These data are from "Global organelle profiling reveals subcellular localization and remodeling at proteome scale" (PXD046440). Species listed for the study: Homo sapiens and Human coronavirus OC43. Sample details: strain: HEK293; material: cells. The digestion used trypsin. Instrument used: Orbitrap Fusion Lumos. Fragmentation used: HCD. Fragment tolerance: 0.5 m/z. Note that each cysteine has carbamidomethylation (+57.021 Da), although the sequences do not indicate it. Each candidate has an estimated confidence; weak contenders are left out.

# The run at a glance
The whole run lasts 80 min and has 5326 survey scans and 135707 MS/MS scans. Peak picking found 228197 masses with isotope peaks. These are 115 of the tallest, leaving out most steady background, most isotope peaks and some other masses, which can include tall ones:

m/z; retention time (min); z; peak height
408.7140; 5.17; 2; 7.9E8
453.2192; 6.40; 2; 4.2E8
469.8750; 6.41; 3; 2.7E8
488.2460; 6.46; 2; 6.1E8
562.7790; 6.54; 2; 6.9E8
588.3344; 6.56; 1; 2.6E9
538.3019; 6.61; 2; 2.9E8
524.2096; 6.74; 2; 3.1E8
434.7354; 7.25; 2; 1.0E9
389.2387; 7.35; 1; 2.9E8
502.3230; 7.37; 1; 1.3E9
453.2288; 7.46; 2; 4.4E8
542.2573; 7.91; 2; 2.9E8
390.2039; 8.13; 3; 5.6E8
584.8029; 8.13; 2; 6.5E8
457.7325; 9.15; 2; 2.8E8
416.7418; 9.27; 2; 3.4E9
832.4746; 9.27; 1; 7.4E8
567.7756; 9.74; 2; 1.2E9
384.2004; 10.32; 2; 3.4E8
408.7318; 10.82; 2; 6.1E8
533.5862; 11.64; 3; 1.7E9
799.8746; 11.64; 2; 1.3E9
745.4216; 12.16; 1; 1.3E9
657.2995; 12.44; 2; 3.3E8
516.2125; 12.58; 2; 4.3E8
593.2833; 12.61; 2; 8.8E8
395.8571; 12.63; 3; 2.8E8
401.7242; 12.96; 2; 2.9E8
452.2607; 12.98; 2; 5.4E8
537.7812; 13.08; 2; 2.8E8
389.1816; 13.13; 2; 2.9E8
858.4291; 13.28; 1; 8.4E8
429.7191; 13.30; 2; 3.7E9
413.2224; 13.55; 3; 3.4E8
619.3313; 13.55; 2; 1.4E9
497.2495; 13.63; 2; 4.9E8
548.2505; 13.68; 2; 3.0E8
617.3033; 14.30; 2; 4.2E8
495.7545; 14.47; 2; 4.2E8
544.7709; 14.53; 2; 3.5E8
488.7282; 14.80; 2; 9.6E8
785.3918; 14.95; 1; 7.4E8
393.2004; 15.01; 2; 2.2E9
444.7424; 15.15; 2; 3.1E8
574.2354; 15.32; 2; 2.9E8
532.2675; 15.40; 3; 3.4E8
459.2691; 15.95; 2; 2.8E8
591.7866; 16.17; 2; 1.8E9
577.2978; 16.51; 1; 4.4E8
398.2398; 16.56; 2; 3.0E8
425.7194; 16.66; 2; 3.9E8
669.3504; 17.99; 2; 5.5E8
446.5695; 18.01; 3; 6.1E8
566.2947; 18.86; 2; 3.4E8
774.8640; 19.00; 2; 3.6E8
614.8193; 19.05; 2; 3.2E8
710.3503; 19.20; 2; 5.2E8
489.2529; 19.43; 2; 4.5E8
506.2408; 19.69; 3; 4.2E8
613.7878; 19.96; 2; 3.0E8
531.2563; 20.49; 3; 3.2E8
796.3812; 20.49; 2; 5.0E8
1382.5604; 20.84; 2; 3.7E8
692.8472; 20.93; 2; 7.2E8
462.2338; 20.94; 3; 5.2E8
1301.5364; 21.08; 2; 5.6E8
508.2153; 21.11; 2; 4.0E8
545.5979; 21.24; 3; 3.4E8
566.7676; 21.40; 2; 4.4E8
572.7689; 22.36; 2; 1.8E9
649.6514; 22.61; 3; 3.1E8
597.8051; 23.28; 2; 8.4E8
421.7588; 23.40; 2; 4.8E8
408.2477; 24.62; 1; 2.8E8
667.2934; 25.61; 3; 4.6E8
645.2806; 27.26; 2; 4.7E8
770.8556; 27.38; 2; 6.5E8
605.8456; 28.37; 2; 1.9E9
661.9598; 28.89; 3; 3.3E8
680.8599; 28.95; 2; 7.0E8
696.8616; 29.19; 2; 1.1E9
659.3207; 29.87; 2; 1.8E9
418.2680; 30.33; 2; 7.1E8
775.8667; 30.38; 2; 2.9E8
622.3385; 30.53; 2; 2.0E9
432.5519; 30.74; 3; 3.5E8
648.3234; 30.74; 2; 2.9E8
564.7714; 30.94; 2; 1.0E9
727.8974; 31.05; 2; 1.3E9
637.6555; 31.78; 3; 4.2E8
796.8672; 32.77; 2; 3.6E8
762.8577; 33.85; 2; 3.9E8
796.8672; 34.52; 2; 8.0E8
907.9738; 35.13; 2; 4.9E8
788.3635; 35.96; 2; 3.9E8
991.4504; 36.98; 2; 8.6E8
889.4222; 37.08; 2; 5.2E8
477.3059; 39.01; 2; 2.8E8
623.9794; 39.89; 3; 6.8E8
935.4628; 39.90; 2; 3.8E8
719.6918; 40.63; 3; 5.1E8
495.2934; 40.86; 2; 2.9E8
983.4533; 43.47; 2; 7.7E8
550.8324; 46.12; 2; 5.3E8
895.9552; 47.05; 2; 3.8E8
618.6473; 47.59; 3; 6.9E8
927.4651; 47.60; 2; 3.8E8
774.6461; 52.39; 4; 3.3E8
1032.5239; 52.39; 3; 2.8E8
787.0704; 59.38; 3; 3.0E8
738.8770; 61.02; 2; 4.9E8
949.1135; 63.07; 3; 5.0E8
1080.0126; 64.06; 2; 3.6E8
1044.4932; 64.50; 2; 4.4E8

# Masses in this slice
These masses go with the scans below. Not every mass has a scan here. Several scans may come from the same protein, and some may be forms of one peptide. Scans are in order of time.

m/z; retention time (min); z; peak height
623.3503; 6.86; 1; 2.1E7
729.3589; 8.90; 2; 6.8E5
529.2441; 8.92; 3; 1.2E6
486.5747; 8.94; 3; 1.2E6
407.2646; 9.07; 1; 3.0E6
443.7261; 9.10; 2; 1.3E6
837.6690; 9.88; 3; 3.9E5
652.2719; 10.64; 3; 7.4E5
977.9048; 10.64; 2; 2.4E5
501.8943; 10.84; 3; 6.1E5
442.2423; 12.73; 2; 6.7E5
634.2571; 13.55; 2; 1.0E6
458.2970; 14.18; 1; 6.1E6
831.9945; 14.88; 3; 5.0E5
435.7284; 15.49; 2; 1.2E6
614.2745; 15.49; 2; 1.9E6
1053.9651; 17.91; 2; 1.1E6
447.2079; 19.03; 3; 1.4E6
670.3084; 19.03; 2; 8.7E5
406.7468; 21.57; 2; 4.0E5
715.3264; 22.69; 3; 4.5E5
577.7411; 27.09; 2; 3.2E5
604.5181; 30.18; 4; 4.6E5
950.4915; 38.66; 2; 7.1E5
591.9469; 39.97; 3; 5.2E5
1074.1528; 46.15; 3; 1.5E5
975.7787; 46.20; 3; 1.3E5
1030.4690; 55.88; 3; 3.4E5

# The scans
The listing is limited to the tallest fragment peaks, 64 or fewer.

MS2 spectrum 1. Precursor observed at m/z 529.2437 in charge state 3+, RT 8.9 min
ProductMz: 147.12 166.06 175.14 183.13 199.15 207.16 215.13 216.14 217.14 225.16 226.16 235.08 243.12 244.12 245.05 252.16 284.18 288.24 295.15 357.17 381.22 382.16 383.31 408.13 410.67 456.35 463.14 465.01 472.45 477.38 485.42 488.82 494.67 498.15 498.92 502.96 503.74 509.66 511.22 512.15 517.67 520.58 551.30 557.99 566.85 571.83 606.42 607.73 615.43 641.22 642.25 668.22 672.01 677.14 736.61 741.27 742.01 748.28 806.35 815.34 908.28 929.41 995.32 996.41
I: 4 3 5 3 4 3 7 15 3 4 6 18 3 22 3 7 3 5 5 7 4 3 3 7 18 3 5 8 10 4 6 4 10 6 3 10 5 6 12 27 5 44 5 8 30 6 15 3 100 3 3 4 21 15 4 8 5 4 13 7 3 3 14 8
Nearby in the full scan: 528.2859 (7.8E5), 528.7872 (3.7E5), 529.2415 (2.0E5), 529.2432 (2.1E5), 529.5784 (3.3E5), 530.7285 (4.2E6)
Top hit: NEIPHSCGEVCRK (prob. 0.99)
From: Transcriptional repressor NF-X1 (NFX1, Q12986)
Fragment assignments:
ion	m/z
y1	147.12
y3	463.14
y6	748.28
y7	908.28
y8	995.32
y9 2+	566.85
y10 2+	615.43
y11 2+	672.01
b2	244.12
b3	357.17
b11 2+	642.25
y9-H2O 2+	557.99
y10-H2O 2+	606.42
b2-H2O	226.16
a2	216.14
y10 3+ or b7-H2O 2+	410.67
y8 isotope	996.41

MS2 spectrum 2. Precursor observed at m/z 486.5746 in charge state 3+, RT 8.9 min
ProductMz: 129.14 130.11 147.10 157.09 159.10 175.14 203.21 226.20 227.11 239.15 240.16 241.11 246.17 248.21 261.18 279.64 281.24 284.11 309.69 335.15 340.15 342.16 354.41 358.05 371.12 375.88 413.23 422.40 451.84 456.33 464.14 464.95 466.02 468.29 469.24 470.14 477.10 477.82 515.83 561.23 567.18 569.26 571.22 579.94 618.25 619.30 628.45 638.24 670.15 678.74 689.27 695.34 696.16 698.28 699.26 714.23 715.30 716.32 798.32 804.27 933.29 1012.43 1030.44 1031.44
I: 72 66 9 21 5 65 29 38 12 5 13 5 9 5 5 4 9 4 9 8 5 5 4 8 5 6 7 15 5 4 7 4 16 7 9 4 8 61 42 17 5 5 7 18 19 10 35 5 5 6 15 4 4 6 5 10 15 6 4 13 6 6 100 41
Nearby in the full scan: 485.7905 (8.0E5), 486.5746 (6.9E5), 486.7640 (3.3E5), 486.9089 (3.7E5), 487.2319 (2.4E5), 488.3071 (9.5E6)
Top hit: TTPKPEDAGPESTK (prob. 0.99)
From: Transcriptional repressor NF-X1 (NFX1, Q12986)
Fragment assignments:
ion	m/z
y1	147.10
y2	248.21
y3	335.15
y4	464.14
y5	561.23
y5 2+	281.24
y6	618.25
y6 2+	309.69
y7	689.27
y8	804.27
y9	933.29
y10	1030.44
y10 2+	515.83
y11 2+	579.94
y12 2+	628.45
y13 2+	678.74
y1-H2O	129.14
y10-H2O	1012.43
a2	175.14
y6 isotope	619.30
y10 isotope	1031.44

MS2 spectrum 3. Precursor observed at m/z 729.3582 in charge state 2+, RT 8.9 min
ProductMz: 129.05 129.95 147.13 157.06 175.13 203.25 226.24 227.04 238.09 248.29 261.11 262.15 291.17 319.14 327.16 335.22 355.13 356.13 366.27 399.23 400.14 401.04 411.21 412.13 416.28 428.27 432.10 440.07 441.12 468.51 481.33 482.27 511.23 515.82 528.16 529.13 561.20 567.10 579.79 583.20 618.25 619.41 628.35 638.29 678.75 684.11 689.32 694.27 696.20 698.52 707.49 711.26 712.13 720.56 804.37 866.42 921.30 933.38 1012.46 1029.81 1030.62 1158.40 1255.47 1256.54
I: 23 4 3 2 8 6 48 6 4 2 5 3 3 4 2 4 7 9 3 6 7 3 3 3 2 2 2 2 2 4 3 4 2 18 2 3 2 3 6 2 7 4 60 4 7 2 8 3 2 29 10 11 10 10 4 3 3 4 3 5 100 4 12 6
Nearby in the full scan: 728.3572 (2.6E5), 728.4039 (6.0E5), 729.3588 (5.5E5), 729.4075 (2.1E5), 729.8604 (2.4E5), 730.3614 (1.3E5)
The same neutral mass as scan 2, in a different charge state and at about the same time. The peaks in common include that scan's y6, y7, y8, y9, y10, y10 2+, y11 2+ and y12 2+.
Top hit: TTPKPEDAGPESTK (prob. 0.99)
From: Transcriptional repressor NF-X1 (NFX1, Q12986)
Fragment assignments:
ion	m/z
y1	147.13
y2	248.29
y3	335.22
y5	561.20
y6	618.25
y7	689.32
y8	804.37
y9	933.38
y10	1030.62
y10 2+	515.82
y11	1158.40
y11 2+	579.79
y12	1255.47
y12 2+	628.35
b2	203.25
b4	428.27
y1-H2O	129.05
y10-H2O	1012.46
b4-NH3	411.21
a2	175.13
a4	400.14
precursor-H2O 2+	720.56
y12 isotope	1256.54

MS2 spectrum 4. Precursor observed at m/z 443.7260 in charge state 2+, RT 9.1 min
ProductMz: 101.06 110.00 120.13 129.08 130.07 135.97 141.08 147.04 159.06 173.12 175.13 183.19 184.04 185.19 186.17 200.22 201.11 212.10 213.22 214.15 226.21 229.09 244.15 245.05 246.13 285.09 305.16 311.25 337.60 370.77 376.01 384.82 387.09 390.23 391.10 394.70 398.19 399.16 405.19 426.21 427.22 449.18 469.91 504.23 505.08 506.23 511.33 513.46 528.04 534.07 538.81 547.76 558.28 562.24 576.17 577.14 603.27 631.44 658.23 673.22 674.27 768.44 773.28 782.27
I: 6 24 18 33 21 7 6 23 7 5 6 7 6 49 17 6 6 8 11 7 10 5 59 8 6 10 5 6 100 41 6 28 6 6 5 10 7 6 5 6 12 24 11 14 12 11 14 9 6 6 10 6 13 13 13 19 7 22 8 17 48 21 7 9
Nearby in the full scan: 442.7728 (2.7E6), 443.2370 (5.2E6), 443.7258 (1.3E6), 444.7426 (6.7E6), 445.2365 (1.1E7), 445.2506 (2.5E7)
Top hit: NNM[+15.9949]GPIPK (prob. 0.90)
From: Transcriptional repressor NF-X1 (NFX1, Q12986)
Fragment assignments:
ion	m/z
y1	147.04
y2	244.15
y5	511.33
y6	658.23
b2	229.09
b3	376.01
y1-H2O	129.08
y2-H2O	226.21
b2-NH3	212.10

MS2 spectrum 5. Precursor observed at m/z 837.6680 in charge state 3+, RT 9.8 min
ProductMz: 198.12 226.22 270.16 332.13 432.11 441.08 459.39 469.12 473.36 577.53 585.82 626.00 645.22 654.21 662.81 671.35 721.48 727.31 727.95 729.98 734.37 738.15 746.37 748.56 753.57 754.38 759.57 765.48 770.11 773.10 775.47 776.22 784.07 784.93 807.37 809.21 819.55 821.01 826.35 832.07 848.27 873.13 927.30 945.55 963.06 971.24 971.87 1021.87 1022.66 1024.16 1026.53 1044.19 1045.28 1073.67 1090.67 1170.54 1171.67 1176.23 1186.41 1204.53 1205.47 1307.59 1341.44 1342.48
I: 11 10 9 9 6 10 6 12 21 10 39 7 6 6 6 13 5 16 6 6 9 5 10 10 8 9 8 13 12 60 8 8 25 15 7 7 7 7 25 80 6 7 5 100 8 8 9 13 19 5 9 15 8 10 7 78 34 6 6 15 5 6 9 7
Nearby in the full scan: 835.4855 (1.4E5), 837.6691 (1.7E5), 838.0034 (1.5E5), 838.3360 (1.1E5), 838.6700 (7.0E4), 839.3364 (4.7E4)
Top hit: CGNHTCSQVCHPQPCQQCPR (prob. 0.99)
From: Transcriptional repressor NF-X1 (NFX1, Q12986)
Fragment assignments:
ion	m/z
y3	432.11
y7	945.55
y8	1073.67
y9	1170.54
y9 2+	585.82
y10	1307.59
y11 2+	734.37
y15 2+	971.87
y16 2+	1021.87
y17 2+	1090.67
y18 3+	765.48
y19 2+	1176.23
b3	332.13
b4	469.12
b10	1204.53
b11	1341.44
b9-H2O	1026.53
b10-H2O	1186.41
b8 2+ or y7 2+	473.36
b11 2+ or y5-NH3	671.35
b13 2+ or y12 2+	784.07
precursor-H2O 3+	832.07
y9 isotope	1171.67
b10 isotope	1205.47
b11 isotope	1342.48

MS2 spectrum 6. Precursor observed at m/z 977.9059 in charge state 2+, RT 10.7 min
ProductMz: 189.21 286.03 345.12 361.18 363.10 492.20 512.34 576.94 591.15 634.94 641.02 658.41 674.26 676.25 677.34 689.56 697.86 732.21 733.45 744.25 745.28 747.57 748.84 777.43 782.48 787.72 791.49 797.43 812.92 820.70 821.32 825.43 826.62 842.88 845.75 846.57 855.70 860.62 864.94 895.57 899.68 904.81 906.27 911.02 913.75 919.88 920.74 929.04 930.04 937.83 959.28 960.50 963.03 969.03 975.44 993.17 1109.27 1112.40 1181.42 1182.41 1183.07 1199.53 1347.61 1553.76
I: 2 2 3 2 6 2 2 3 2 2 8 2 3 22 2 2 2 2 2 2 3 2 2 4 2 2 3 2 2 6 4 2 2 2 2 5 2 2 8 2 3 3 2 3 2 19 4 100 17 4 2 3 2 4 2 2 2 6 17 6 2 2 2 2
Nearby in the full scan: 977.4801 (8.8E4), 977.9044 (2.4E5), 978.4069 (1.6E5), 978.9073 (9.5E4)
Top hit: SESGTDLREHS[+79.9663]PSESEK (prob. 0.95)
From: Transcriptional repressor NF-X1 (NFX1, Q12986)
Fragment assignments:
ion	m/z
y3	363.10
y4	492.20
y6	676.25
b4	361.18
b9	975.44
b10	1112.40
b16 2+	904.81
y3-H2O	345.12
y7-H3PO4	745.28
y11-H3PO4 2+	641.02
y14-H3PO4	1553.76
y14-H3PO4 2+	777.43
b3-H2O	286.03
b11-H3PO4	1181.42
b15-H3PO4 2+	791.49
b16-H3PO4 2+	855.70
precursor-H3PO4 2+	929.04
precursor-H2O 2+	969.03
y6 isotope	677.34
b11-H3PO4 isotope	1182.41

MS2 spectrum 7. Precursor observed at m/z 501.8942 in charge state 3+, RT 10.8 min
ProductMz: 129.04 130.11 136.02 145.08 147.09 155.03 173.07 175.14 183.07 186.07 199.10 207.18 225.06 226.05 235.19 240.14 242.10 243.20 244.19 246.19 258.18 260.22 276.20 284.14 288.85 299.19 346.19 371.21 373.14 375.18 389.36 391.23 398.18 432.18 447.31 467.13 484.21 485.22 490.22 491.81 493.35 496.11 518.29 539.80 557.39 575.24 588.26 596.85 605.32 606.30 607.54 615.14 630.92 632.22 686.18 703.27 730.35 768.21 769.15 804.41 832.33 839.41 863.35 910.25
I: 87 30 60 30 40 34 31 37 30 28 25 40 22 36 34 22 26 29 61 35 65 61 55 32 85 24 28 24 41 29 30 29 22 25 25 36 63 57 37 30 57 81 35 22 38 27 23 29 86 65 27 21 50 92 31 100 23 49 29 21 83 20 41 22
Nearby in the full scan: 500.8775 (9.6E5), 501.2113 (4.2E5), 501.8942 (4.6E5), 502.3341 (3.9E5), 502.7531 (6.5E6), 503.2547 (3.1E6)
Top hit: ENFLHGDDGKDEK (prob. 0.99)
From: Granule associated Rac and RHOG effector protein 1 (GARRE1, O15063)
Fragment assignments:
ion	m/z
y1	147.09
y2	276.20
y6 2+	346.19
y8	863.35
y8 2+	432.18
y11 2+	630.92
b2	244.19
b9 2+	493.35
b11 2+	615.14
b7-H2O 2+	398.18
y8 3+ or y5 2+	288.85
y3 or b3	391.23
y10 2+ or b10 2+	557.39
precursor-H2O 3+	496.11

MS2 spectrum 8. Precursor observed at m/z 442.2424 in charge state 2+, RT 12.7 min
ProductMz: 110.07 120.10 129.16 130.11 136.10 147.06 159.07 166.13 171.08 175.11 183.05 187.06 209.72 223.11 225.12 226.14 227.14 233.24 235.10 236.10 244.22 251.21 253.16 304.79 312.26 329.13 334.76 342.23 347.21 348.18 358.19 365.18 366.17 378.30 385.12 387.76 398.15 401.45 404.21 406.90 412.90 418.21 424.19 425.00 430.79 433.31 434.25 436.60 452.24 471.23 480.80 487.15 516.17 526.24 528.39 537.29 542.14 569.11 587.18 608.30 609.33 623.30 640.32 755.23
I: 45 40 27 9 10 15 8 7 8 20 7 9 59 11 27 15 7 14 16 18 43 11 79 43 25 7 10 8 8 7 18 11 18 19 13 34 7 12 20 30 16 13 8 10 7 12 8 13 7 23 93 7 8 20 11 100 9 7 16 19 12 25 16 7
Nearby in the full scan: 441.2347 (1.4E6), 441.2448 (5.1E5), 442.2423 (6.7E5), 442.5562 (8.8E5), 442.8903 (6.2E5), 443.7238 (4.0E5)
Top hit: AGFHLNPK (prob. 0.99)
From: Granule associated Rac and RHOG effector protein 1 (GARRE1, O15063)
Fragment assignments:
ion	m/z
y1	147.06
y2	244.22
y3	358.19
y4	471.23
y4 2+	236.10
y5	608.30
y5 2+	304.79
y6 2+	378.30
y7 2+	406.90
b5	526.24
b6	640.32
b6-NH3	623.30
b2 or y1-H2O	129.16
precursor-H2O 2+	433.31
imm(H)	110.07
imm(F)	120.10

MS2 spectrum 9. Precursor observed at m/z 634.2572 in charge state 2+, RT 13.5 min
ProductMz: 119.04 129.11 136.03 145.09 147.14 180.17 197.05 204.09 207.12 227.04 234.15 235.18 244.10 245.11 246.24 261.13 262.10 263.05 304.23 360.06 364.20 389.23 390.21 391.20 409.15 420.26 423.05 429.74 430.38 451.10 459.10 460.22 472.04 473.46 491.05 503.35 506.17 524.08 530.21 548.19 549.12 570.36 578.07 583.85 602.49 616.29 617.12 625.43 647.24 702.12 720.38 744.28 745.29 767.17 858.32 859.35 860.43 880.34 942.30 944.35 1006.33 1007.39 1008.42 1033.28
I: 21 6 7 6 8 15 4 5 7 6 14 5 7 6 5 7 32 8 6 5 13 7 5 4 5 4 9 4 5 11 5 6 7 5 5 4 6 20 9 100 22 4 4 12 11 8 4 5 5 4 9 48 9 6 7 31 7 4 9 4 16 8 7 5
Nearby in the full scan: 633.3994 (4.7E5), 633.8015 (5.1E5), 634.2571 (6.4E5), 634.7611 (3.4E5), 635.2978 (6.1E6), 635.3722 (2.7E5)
Top hit: TCM[+15.9949]DPVPSCGK (prob. 0.99)
From: Transcriptional repressor NF-X1 (NFX1, Q12986)
Fragment assignments:
ion	m/z
y1	147.14
y2	204.09
y3	364.20
y4	451.10
y5	548.19
y6	647.24
y7	744.28
y8	859.35
y9	1006.33
y10 2+	583.85
b2	262.10
b3	409.15
b4	524.08
b6	720.38
y1-H2O	129.11
y5-H2O	530.21
b2-H2O	244.10
b4-H2O	506.17
b6-H2O	702.12
a2	234.15
y5 isotope	549.12
y7 isotope	745.29
y8 isotope	860.43
y9 isotope	1007.39

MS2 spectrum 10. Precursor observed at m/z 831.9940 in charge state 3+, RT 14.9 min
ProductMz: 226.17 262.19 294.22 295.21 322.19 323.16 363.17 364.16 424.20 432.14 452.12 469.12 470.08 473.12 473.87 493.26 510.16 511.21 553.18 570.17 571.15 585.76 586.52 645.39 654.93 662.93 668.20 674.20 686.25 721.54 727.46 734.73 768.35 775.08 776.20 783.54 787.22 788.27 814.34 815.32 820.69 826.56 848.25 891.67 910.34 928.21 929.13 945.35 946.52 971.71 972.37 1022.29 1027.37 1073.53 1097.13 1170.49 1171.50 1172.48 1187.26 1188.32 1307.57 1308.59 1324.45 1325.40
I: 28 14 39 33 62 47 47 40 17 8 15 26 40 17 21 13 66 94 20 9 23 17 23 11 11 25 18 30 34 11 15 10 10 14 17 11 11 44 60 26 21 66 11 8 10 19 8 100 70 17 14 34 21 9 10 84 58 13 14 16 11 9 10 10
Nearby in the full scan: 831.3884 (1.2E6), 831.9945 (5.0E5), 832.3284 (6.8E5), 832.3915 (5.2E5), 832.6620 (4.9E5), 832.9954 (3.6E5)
Against scan 5, this peptide measures about 17.02 Da lighter. The peaks in common include that scan's y3, y7, y8, y9, y10, y11 2+, y15 2+ and y16 2+. Shifted by that mass: scan 5's b4 to 452.12, b10 to 1187.26, b11 to 1324.45.
Top hit: CGN[-17.0265]HTCSQVCHPQPCQQCPR (prob. 0.70)
From: Transcriptional repressor NF-X1 (NFX1, Q12986), if the peptide is right
Fragment assignments:
ion	m/z
y3	432.14
y7	945.35
y8	1073.53
y9	1170.49
y10	1307.57
y11 2+	734.73
y14 2+	891.67
y15 2+	971.71
y16 2+	1022.29
y17 3+	727.46
b4	452.12
b5	553.18
b8	928.21
b9	1027.37
b10	1187.26
b11	1324.45
b11 2+	662.93
b8-H2O	910.34
y6 or y13 2+	848.25
b8 isotope	929.13
y7 isotope	946.52
y9 isotope	1171.50
y10 isotope	1308.59
b11 isotope	1325.40

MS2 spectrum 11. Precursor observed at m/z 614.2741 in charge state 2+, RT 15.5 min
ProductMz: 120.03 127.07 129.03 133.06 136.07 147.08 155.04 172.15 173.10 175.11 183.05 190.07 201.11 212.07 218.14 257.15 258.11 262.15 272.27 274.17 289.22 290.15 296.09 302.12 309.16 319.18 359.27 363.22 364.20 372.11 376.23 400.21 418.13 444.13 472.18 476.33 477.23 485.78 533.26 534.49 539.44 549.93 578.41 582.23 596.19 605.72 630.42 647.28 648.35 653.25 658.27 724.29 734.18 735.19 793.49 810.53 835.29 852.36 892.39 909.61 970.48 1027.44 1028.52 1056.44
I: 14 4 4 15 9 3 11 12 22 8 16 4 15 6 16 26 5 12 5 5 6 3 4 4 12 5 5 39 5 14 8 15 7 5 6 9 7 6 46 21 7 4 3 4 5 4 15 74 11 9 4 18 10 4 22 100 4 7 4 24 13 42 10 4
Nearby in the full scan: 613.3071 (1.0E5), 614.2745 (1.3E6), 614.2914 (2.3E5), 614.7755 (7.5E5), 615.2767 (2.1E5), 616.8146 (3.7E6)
Top hit: EAGCYNGITSR (prob. 0.99)
From: Granule associated Rac and RHOG effector protein 1 (GARRE1, O15063)
Fragment assignments:
ion	m/z
y1	175.11
y2	262.15
y3	363.22
y4	476.33
y5	533.26
y6	647.28
y7	810.53
y8	970.48
y8 2+	485.78
y9	1027.44
y10 2+	549.93
b2	201.11
b4	418.13
y6-NH3	630.42
y7-NH3	793.49
b2-H2O	183.05
b4-H2O	400.21
b7-H2O	734.18
a2	173.10
a7	724.29
imm(Y)	136.07
y3 isotope	364.20
y6 isotope	648.35
y9 isotope	1028.52

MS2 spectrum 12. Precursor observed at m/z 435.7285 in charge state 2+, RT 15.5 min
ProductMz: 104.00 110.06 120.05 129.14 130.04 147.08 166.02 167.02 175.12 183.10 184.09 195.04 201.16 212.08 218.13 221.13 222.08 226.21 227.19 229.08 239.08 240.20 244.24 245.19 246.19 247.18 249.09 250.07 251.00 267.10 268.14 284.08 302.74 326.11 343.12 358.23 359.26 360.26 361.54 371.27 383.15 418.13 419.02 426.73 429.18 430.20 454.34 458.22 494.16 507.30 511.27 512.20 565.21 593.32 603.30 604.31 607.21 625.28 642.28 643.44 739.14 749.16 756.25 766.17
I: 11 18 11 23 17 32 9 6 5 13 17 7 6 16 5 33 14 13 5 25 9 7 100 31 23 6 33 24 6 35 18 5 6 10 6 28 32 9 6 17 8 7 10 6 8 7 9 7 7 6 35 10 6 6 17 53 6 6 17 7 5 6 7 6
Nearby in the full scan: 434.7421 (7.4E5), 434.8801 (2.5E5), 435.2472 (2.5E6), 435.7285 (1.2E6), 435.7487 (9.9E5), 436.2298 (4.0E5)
Compared with scan 4, the neutral mass is about 16.00 Da lighter. The peaks in common include scan 4's b2, y1, y2 and y5. Shifted by that mass: scan 4's y6 to 642.28.
Top hit: NNMGPIPK (prob. 0.99)
From: Transcriptional repressor NF-X1 (NFX1, Q12986)
Fragment assignments:
ion	m/z
y1	147.08
y2	244.24
y4	454.34
y5	511.27
y6	642.28
b2	229.08
y1-H2O	129.14
y2-H2O	226.21
y6-NH3	625.28
b2-NH3	212.08
b3-NH3	343.12
a2	201.16
precursor-H2O 2+	426.73
imm(M)	104.00
y5 isotope	512.20
y6 isotope	643.44

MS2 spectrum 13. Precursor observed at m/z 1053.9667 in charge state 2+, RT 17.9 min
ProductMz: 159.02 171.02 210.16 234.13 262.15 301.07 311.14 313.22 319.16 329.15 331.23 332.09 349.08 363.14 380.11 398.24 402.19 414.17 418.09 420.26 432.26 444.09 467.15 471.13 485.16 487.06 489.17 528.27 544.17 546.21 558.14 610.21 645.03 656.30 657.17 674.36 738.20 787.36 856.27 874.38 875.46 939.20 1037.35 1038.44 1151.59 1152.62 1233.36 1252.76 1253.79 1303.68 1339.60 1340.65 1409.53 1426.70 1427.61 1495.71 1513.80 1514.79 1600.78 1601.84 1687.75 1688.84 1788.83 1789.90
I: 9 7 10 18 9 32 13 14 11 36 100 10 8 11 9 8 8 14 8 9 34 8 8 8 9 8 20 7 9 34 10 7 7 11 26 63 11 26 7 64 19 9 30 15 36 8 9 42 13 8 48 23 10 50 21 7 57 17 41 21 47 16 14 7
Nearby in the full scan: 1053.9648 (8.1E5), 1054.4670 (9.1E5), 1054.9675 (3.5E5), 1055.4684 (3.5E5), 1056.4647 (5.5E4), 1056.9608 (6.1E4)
Top hit: ASCTSSSSSTNYSIQNTPSK (prob. 0.99)
From: Granule associated Rac and RHOG effector protein 1 (GARRE1, O15063)
Fragment assignments:
ion	m/z
y2	234.13
y3	331.23
y4	432.26
y5	546.21
y6	674.36
y7	787.36
y8	874.38
y10	1151.59
y11	1252.76
y12	1339.60
y13	1426.70
y14	1513.80
y15	1600.78
y16	1687.75
y17	1788.83
b2	159.02
b3	319.16
b4	420.26
b12	1233.36
y3-H2O	313.22
y4-H2O	414.17
y5-H2O	528.27
y6-H2O	656.30
y14-H2O	1495.71
b3-H2O	301.07
b4-H2O	402.19
b5-H2O	489.17
b13-NH3	1303.68
y8 isotope	875.46
y10 isotope	1152.62
y11 isotope	1253.79
y12 isotope	1340.65
y13 isotope	1427.61
y14 isotope	1514.79
y15 isotope	1601.84
y16 isotope	1688.84
y17 isotope	1789.90

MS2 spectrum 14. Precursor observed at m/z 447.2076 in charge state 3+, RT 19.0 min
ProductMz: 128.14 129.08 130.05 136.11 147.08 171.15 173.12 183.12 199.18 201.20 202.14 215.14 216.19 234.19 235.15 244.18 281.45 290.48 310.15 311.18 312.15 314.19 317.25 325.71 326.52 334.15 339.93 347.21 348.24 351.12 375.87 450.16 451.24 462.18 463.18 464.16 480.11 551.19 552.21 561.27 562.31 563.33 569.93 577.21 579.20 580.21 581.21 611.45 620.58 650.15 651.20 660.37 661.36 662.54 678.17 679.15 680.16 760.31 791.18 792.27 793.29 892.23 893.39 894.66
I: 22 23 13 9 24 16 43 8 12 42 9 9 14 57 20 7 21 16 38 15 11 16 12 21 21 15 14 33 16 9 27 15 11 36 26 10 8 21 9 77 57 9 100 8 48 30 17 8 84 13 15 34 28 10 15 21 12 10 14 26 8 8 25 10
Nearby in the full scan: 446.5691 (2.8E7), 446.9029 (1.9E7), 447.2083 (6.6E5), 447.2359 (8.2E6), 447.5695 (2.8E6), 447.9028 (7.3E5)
Top hit: FVSQVESDTGDR (prob. 0.90)
From: Hexokinase-4 (GCK, P35557)
Fragment assignments:
ion	m/z
y3	347.21
y6	650.15
y6 2+	325.71
b3	334.15
b4	462.18
b5	561.27
b8	892.23

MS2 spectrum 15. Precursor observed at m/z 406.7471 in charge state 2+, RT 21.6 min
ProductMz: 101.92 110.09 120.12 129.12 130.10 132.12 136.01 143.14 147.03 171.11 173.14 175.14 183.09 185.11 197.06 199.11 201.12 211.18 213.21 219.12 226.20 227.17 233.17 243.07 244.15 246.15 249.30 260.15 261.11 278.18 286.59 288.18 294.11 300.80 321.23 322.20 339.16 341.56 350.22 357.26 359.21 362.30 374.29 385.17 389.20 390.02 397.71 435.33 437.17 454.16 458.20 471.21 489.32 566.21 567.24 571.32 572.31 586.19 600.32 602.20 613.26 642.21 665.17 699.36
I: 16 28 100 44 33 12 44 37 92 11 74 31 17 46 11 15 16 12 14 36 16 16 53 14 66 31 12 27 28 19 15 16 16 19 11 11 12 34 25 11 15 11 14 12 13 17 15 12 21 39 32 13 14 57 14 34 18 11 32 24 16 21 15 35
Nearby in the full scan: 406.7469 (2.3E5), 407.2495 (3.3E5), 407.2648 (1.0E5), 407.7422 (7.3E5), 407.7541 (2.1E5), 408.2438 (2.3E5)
Top hit: VTGTPPIK (prob. 0.85) / ENPLLVK (prob. 0.10)
More than one peptide fits the precursor and some of the fragments.
Fragment assignments (first sequence):
ion	m/z
y1	147.03
y2	260.15
y3	357.26
y4	454.16
y5 2+	278.18
b2	201.12
b4	359.21
y1-H2O	129.12
y2-NH3	243.07
y3-H2O	339.16
b2-H2O	183.09
a2	173.14
precursor-H2O 2+	397.71

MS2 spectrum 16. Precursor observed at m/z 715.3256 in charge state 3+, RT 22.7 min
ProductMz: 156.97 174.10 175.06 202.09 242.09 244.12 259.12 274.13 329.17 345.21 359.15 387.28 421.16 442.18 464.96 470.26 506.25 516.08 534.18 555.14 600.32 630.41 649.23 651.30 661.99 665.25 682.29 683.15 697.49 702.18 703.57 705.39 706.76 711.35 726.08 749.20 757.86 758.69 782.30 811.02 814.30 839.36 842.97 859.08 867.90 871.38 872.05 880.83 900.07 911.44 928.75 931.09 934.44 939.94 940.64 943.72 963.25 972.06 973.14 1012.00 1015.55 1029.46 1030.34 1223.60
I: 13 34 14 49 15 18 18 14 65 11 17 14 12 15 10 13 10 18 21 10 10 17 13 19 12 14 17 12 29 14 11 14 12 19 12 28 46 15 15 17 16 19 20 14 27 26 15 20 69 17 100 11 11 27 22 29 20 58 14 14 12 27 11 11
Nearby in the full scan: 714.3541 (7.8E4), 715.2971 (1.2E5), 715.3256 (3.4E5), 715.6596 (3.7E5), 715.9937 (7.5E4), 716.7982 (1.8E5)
Top hit: NSGSGGGLSGM[+15.9949]GHTPEVEEAVR (prob. 0.99)
From: Granule associated Rac and RHOG effector protein 1 (GARRE1, O15063)
Fragment assignments:
ion	m/z
y2	274.13
y3	345.21
y8	928.75
y8 2+	464.96
y9	1029.46
y11	1223.60
y14 2+	757.86
y16 2+	842.97
y17 2+	871.38
y18 2+	900.07
y19 2+	943.72
y20 2+	972.06
y21 2+	1015.55
b2	202.09
b3	259.12
b8	630.41
y8-NH3	911.44
b3-NH3	242.09
b4-NH3	329.17
b6-H2O	442.18
a2	174.10
y15 2+ or y7-NH3	814.30
y9 isotope	1030.34

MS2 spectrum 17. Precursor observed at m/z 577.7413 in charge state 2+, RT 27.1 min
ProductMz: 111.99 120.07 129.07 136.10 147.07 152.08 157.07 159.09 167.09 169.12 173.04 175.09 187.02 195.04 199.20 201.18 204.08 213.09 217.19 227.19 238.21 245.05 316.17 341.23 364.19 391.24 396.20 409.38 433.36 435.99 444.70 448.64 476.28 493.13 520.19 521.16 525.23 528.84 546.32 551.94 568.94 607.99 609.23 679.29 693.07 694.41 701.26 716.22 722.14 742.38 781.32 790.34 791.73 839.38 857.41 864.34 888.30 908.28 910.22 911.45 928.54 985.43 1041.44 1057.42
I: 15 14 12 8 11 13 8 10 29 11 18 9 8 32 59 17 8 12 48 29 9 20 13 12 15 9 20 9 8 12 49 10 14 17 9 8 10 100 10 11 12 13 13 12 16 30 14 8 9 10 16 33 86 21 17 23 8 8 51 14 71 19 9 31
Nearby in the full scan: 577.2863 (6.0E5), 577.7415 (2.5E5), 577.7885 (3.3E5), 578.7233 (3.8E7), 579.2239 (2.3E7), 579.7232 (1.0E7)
Top hit: PFACWECGK (prob. 0.99)
From: Zinc finger protein 444 (ZNF444, Q8N0Y2)
Fragment assignments:
ion	m/z
y1	147.07
y2	204.08
y3	364.19
y4	493.13
y5	679.29
y6	839.38
y7	910.22
y8	1057.42
b2	245.05
b3	316.17
b4	476.28
y1-H2O	129.07
y2-NH3	187.02
b2-H2O	227.19
a2	217.19
precursor-H2O 2+	568.94
imm(F)	120.07
imm(W)	159.09

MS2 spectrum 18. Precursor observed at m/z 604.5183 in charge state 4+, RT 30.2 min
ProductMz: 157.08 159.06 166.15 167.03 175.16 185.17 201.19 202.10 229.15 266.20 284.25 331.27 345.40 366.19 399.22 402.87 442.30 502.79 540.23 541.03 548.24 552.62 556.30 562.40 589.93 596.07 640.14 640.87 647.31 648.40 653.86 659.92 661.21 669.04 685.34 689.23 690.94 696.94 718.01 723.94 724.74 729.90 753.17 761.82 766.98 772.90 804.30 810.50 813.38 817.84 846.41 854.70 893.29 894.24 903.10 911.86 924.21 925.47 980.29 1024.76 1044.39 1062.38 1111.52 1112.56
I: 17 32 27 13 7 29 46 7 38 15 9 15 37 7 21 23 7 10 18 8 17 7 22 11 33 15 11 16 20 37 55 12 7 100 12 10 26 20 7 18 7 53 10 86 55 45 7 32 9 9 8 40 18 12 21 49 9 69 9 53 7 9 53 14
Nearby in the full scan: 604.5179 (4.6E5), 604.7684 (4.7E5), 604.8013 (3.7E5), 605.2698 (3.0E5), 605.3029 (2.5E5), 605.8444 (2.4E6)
Top hit: no peptide assigned

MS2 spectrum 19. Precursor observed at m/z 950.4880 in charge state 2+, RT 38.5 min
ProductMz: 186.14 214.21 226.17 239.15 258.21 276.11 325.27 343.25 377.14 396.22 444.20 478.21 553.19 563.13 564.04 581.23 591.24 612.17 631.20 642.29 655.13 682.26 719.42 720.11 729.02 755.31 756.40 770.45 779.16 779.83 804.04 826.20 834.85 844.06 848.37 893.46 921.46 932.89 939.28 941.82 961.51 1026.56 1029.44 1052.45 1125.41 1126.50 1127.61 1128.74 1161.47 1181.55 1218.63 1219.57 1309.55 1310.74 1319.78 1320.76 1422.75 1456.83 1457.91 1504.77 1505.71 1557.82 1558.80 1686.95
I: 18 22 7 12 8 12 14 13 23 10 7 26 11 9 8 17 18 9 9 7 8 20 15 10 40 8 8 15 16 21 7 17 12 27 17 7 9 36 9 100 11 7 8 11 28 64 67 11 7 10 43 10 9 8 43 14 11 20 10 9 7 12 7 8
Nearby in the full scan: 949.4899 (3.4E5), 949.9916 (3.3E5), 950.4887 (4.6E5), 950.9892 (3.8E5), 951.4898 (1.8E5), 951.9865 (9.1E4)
Top hit: NVETHTGSLIEQLTTEK (prob. 0.99)
From: Transcriptional repressor NF-X1 (NFX1, Q12986)
Fragment assignments:
ion	m/z
y2	276.11
y3	377.14
y4	478.21
y5	591.24
y6	719.42
y7	848.37
y8	961.51
y10	1161.47
y11	1218.63
y12	1319.78
y13	1456.83
y13 2+	729.02
y14	1557.82
y14 2+	779.83
y15	1686.95
y15 2+	844.06
y16 2+	893.46
b2	214.21
b3	343.25
b4	444.20
b5	581.23
b6	682.26
b8	826.20
b9	939.28
b10	1052.45
b11	1181.55
b12	1309.55
b13	1422.75
y2-H2O	258.21
y14-H2O 2+	770.45
y15-H2O 2+	834.85
b5-H2O	563.13
b9-H2O	921.46
b15-H2O 2+	804.04
a2	186.14
a5	553.19
precursor-H2O 2+	941.82
y11 isotope	1219.57
b12 isotope	1310.74
y12 isotope	1320.76
y13 isotope	1457.91
y14 isotope	1558.80

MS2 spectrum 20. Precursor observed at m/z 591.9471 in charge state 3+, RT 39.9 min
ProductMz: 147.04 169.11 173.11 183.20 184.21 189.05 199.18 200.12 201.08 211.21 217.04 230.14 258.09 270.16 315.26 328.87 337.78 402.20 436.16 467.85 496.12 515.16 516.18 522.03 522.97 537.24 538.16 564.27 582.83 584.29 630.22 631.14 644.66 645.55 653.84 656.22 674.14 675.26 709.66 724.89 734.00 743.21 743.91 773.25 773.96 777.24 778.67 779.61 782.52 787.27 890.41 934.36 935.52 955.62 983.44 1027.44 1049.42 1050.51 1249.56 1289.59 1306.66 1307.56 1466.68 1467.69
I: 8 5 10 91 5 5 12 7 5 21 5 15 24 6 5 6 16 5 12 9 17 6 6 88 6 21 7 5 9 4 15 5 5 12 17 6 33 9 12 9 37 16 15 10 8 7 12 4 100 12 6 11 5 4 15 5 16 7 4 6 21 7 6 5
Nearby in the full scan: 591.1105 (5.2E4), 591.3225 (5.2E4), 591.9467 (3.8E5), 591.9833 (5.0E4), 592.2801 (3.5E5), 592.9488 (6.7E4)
Top hit: PLPCGSLDFIHTCEK (prob. 0.99)
From: Transcriptional repressor NF-X1 (NFX1, Q12986)
Fragment assignments:
ion	m/z
y1	147.04
y3	436.16
y4	537.24
y5	674.14
y5 2+	337.78
y6	787.27
y7	934.36
y7 2+	467.85
y8	1049.42
y10	1249.56
y11	1306.66
y11 2+	653.84
y12	1466.68
y12 2+	734.00
y13 2+	782.52
y13 3+	522.03
b2	211.21
y2-H2O	258.09
y5-H2O	656.22
y11-NH3	1289.59
y12-H2O 2+	724.89
y13-H2O 2+	773.25
a2	183.20
a6	584.29
y4 isotope	538.16
y5 isotope	675.26
y7 isotope	935.52
y8 isotope	1050.51
y11 isotope	1307.56
y12 isotope	1467.69

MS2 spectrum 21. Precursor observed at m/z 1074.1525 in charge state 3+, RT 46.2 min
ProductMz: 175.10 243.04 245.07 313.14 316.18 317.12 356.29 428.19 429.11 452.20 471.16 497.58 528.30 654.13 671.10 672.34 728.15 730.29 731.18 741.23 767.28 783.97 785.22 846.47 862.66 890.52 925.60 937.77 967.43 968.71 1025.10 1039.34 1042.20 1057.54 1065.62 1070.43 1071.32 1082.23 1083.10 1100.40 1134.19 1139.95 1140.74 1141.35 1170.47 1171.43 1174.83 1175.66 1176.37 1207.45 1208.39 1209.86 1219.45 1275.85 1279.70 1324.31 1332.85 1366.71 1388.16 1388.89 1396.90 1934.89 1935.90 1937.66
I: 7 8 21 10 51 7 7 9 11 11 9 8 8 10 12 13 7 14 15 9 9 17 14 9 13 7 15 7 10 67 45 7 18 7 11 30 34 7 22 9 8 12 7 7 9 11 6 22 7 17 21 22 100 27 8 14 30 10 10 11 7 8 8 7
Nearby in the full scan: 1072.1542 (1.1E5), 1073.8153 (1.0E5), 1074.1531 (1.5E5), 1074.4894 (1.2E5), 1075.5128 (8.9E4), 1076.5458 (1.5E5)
Top hit: DEALQNISADDLPDSASQAAHPQ[+0.9840]DSAFSYR (prob. 0.40) / DEALQNISADDLPDSASQ[+0.9840]AAHPQDSAFSYR (prob. 0.15)
Localization is not certain.
From: GTPase-activating protein and VPS9 domain-containing protein 1 (GAPVD1, Q14C86), if the peptide is right
Fragment assignments (first sequence):
ion	m/z
y1	175.10
y6	730.29
y9	1071.32
y10	1208.39
y18 2+	968.71
y19 2+	1025.10
y20 2+	1082.23
y21 2+	1139.95
y22 2+	1175.66
y23 2+	1219.45
y24 2+	1275.85
y25 2+	1332.85
y26 2+	1396.90
b2	245.07
b3	316.18
b4	429.11
b6	671.10
b10	1057.54
y23-H2O 2+	1209.86
b6-NH3	654.13
b7-NH3	767.28
b10-H2O	1039.34
y16 2+ or b17-H2O 2+	862.66

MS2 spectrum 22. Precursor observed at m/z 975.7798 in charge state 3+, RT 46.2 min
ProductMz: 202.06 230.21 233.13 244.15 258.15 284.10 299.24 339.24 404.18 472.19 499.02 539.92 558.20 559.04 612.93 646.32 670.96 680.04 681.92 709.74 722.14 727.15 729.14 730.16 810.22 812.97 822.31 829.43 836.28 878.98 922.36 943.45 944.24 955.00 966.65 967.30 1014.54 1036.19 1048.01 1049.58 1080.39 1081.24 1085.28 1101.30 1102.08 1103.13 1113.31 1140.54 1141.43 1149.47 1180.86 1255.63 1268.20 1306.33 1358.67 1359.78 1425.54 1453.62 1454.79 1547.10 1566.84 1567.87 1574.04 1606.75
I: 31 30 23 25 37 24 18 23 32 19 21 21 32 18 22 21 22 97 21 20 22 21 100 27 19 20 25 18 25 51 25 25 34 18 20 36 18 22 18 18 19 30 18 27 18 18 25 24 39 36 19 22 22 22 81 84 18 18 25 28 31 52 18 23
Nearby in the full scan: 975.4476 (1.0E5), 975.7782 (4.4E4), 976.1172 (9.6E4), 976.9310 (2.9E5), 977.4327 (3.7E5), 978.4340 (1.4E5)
Top hit: SNIPCHLVDISCGLPCSATLPCGMHK via the M+1 peak (prob. 0.98)
From: Transcriptional repressor NF-X1 (NFX1, Q12986)
Fragment assignments:
ion	m/z
y2	284.10
y4	472.19
y6	729.14
y8	943.45
y9	1014.54
y10	1101.30
y12	1358.67
y12 2+	680.04
b2	202.06
b7	822.31
b10	1149.47
b13	1453.62
b14	1566.84
b23 2+	1255.63
b13 2+ or y13-H2O 2+	727.15
y6 isotope	730.16
y12 isotope	1359.78

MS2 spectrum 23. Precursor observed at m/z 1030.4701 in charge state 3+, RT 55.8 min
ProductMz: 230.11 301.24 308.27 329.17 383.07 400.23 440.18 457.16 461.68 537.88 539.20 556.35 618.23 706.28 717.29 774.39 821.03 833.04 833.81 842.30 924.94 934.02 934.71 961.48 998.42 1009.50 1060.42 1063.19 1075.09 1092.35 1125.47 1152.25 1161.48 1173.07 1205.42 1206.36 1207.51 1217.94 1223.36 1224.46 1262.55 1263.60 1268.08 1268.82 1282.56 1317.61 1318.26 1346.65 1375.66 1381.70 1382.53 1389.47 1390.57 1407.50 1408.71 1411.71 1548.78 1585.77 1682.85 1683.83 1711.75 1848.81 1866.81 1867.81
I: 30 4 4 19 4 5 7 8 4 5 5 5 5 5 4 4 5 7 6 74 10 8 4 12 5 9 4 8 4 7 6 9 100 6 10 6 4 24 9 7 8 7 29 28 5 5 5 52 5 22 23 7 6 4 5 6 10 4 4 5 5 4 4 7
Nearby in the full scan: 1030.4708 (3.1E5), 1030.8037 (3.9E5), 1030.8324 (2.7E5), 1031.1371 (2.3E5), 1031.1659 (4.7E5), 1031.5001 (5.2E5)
Top hit: unidentified

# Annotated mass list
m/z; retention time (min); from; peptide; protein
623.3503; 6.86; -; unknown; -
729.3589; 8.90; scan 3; TTPKPEDAGPESTK; NFX1
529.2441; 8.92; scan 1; NEIPHSCGEVCRK; NFX1
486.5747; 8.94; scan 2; TTPKPEDAGPESTK; NFX1
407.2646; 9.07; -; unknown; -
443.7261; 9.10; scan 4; NNM[+15.9949]GPIPK; NFX1
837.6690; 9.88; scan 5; CGNHTCSQVCHPQPCQQCPR; NFX1
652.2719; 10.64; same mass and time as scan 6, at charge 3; SESGTDLREHS[+79.9663]PSESEK; NFX1
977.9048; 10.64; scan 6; SESGTDLREHS[+79.9663]PSESEK; NFX1
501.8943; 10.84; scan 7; ENFLHGDDGKDEK; GARRE1
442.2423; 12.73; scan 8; AGFHLNPK; GARRE1
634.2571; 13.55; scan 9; TCM[+15.9949]DPVPSCGK; NFX1
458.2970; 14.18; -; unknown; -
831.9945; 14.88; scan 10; CGN[-17.0265]HTCSQVCHPQPCQQCPR (uncertain); NFX1, if the peptide is right
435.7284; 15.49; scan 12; NNMGPIPK; NFX1
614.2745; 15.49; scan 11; EAGCYNGITSR; GARRE1
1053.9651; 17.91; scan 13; ASCTSSSSSTNYSIQNTPSK; GARRE1
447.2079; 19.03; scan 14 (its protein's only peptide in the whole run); FVSQVESDTGDR; GCK (rests on one peptide)
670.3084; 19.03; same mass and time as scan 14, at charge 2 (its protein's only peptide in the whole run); FVSQVESDTGDR; GCK (rests on one peptide)
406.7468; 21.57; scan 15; VTGTPPIK; -
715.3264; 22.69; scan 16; NSGSGGGLSGM[+15.9949]GHTPEVEEAVR; GARRE1
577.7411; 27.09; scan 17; PFACWECGK; ZNF444
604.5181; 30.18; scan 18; unknown; -
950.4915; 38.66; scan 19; NVETHTGSLIEQLTTEK; NFX1
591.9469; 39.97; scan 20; PLPCGSLDFIHTCEK; NFX1
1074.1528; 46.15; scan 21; DEALQNISADDLPDSASQAAHPQ[+0.9840]DSAFSYR (only a guess); GAPVD1, if the peptide is right
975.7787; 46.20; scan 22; SNIPCHLVDISCGLPCSATLPCGMHK via the M+1 peak; NFX1
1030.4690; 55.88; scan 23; unknown; -

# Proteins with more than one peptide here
- Scans 1, 2, 3, 4, 5, 6, 9, 12, 19, 20 and 22: 9 peptides of Transcriptional repressor NF-X1 (NFX1, Q12986). These scans cover residues 140-156, 196-209, 276-283, 339-355, 434-446, 567-586, 614-624, 629-643 and 811-836 of its 1120 residues. Scan 10 may belong here too.
- Scans 7, 8, 11, 13 and 16: 5 peptides of Granule associated Rac and RHOG effector protein 1 (GARRE1, O15063). These scans cover residues 207-228, 300-307, 377-387, 547-566 and 624-636 of its 1070 residues.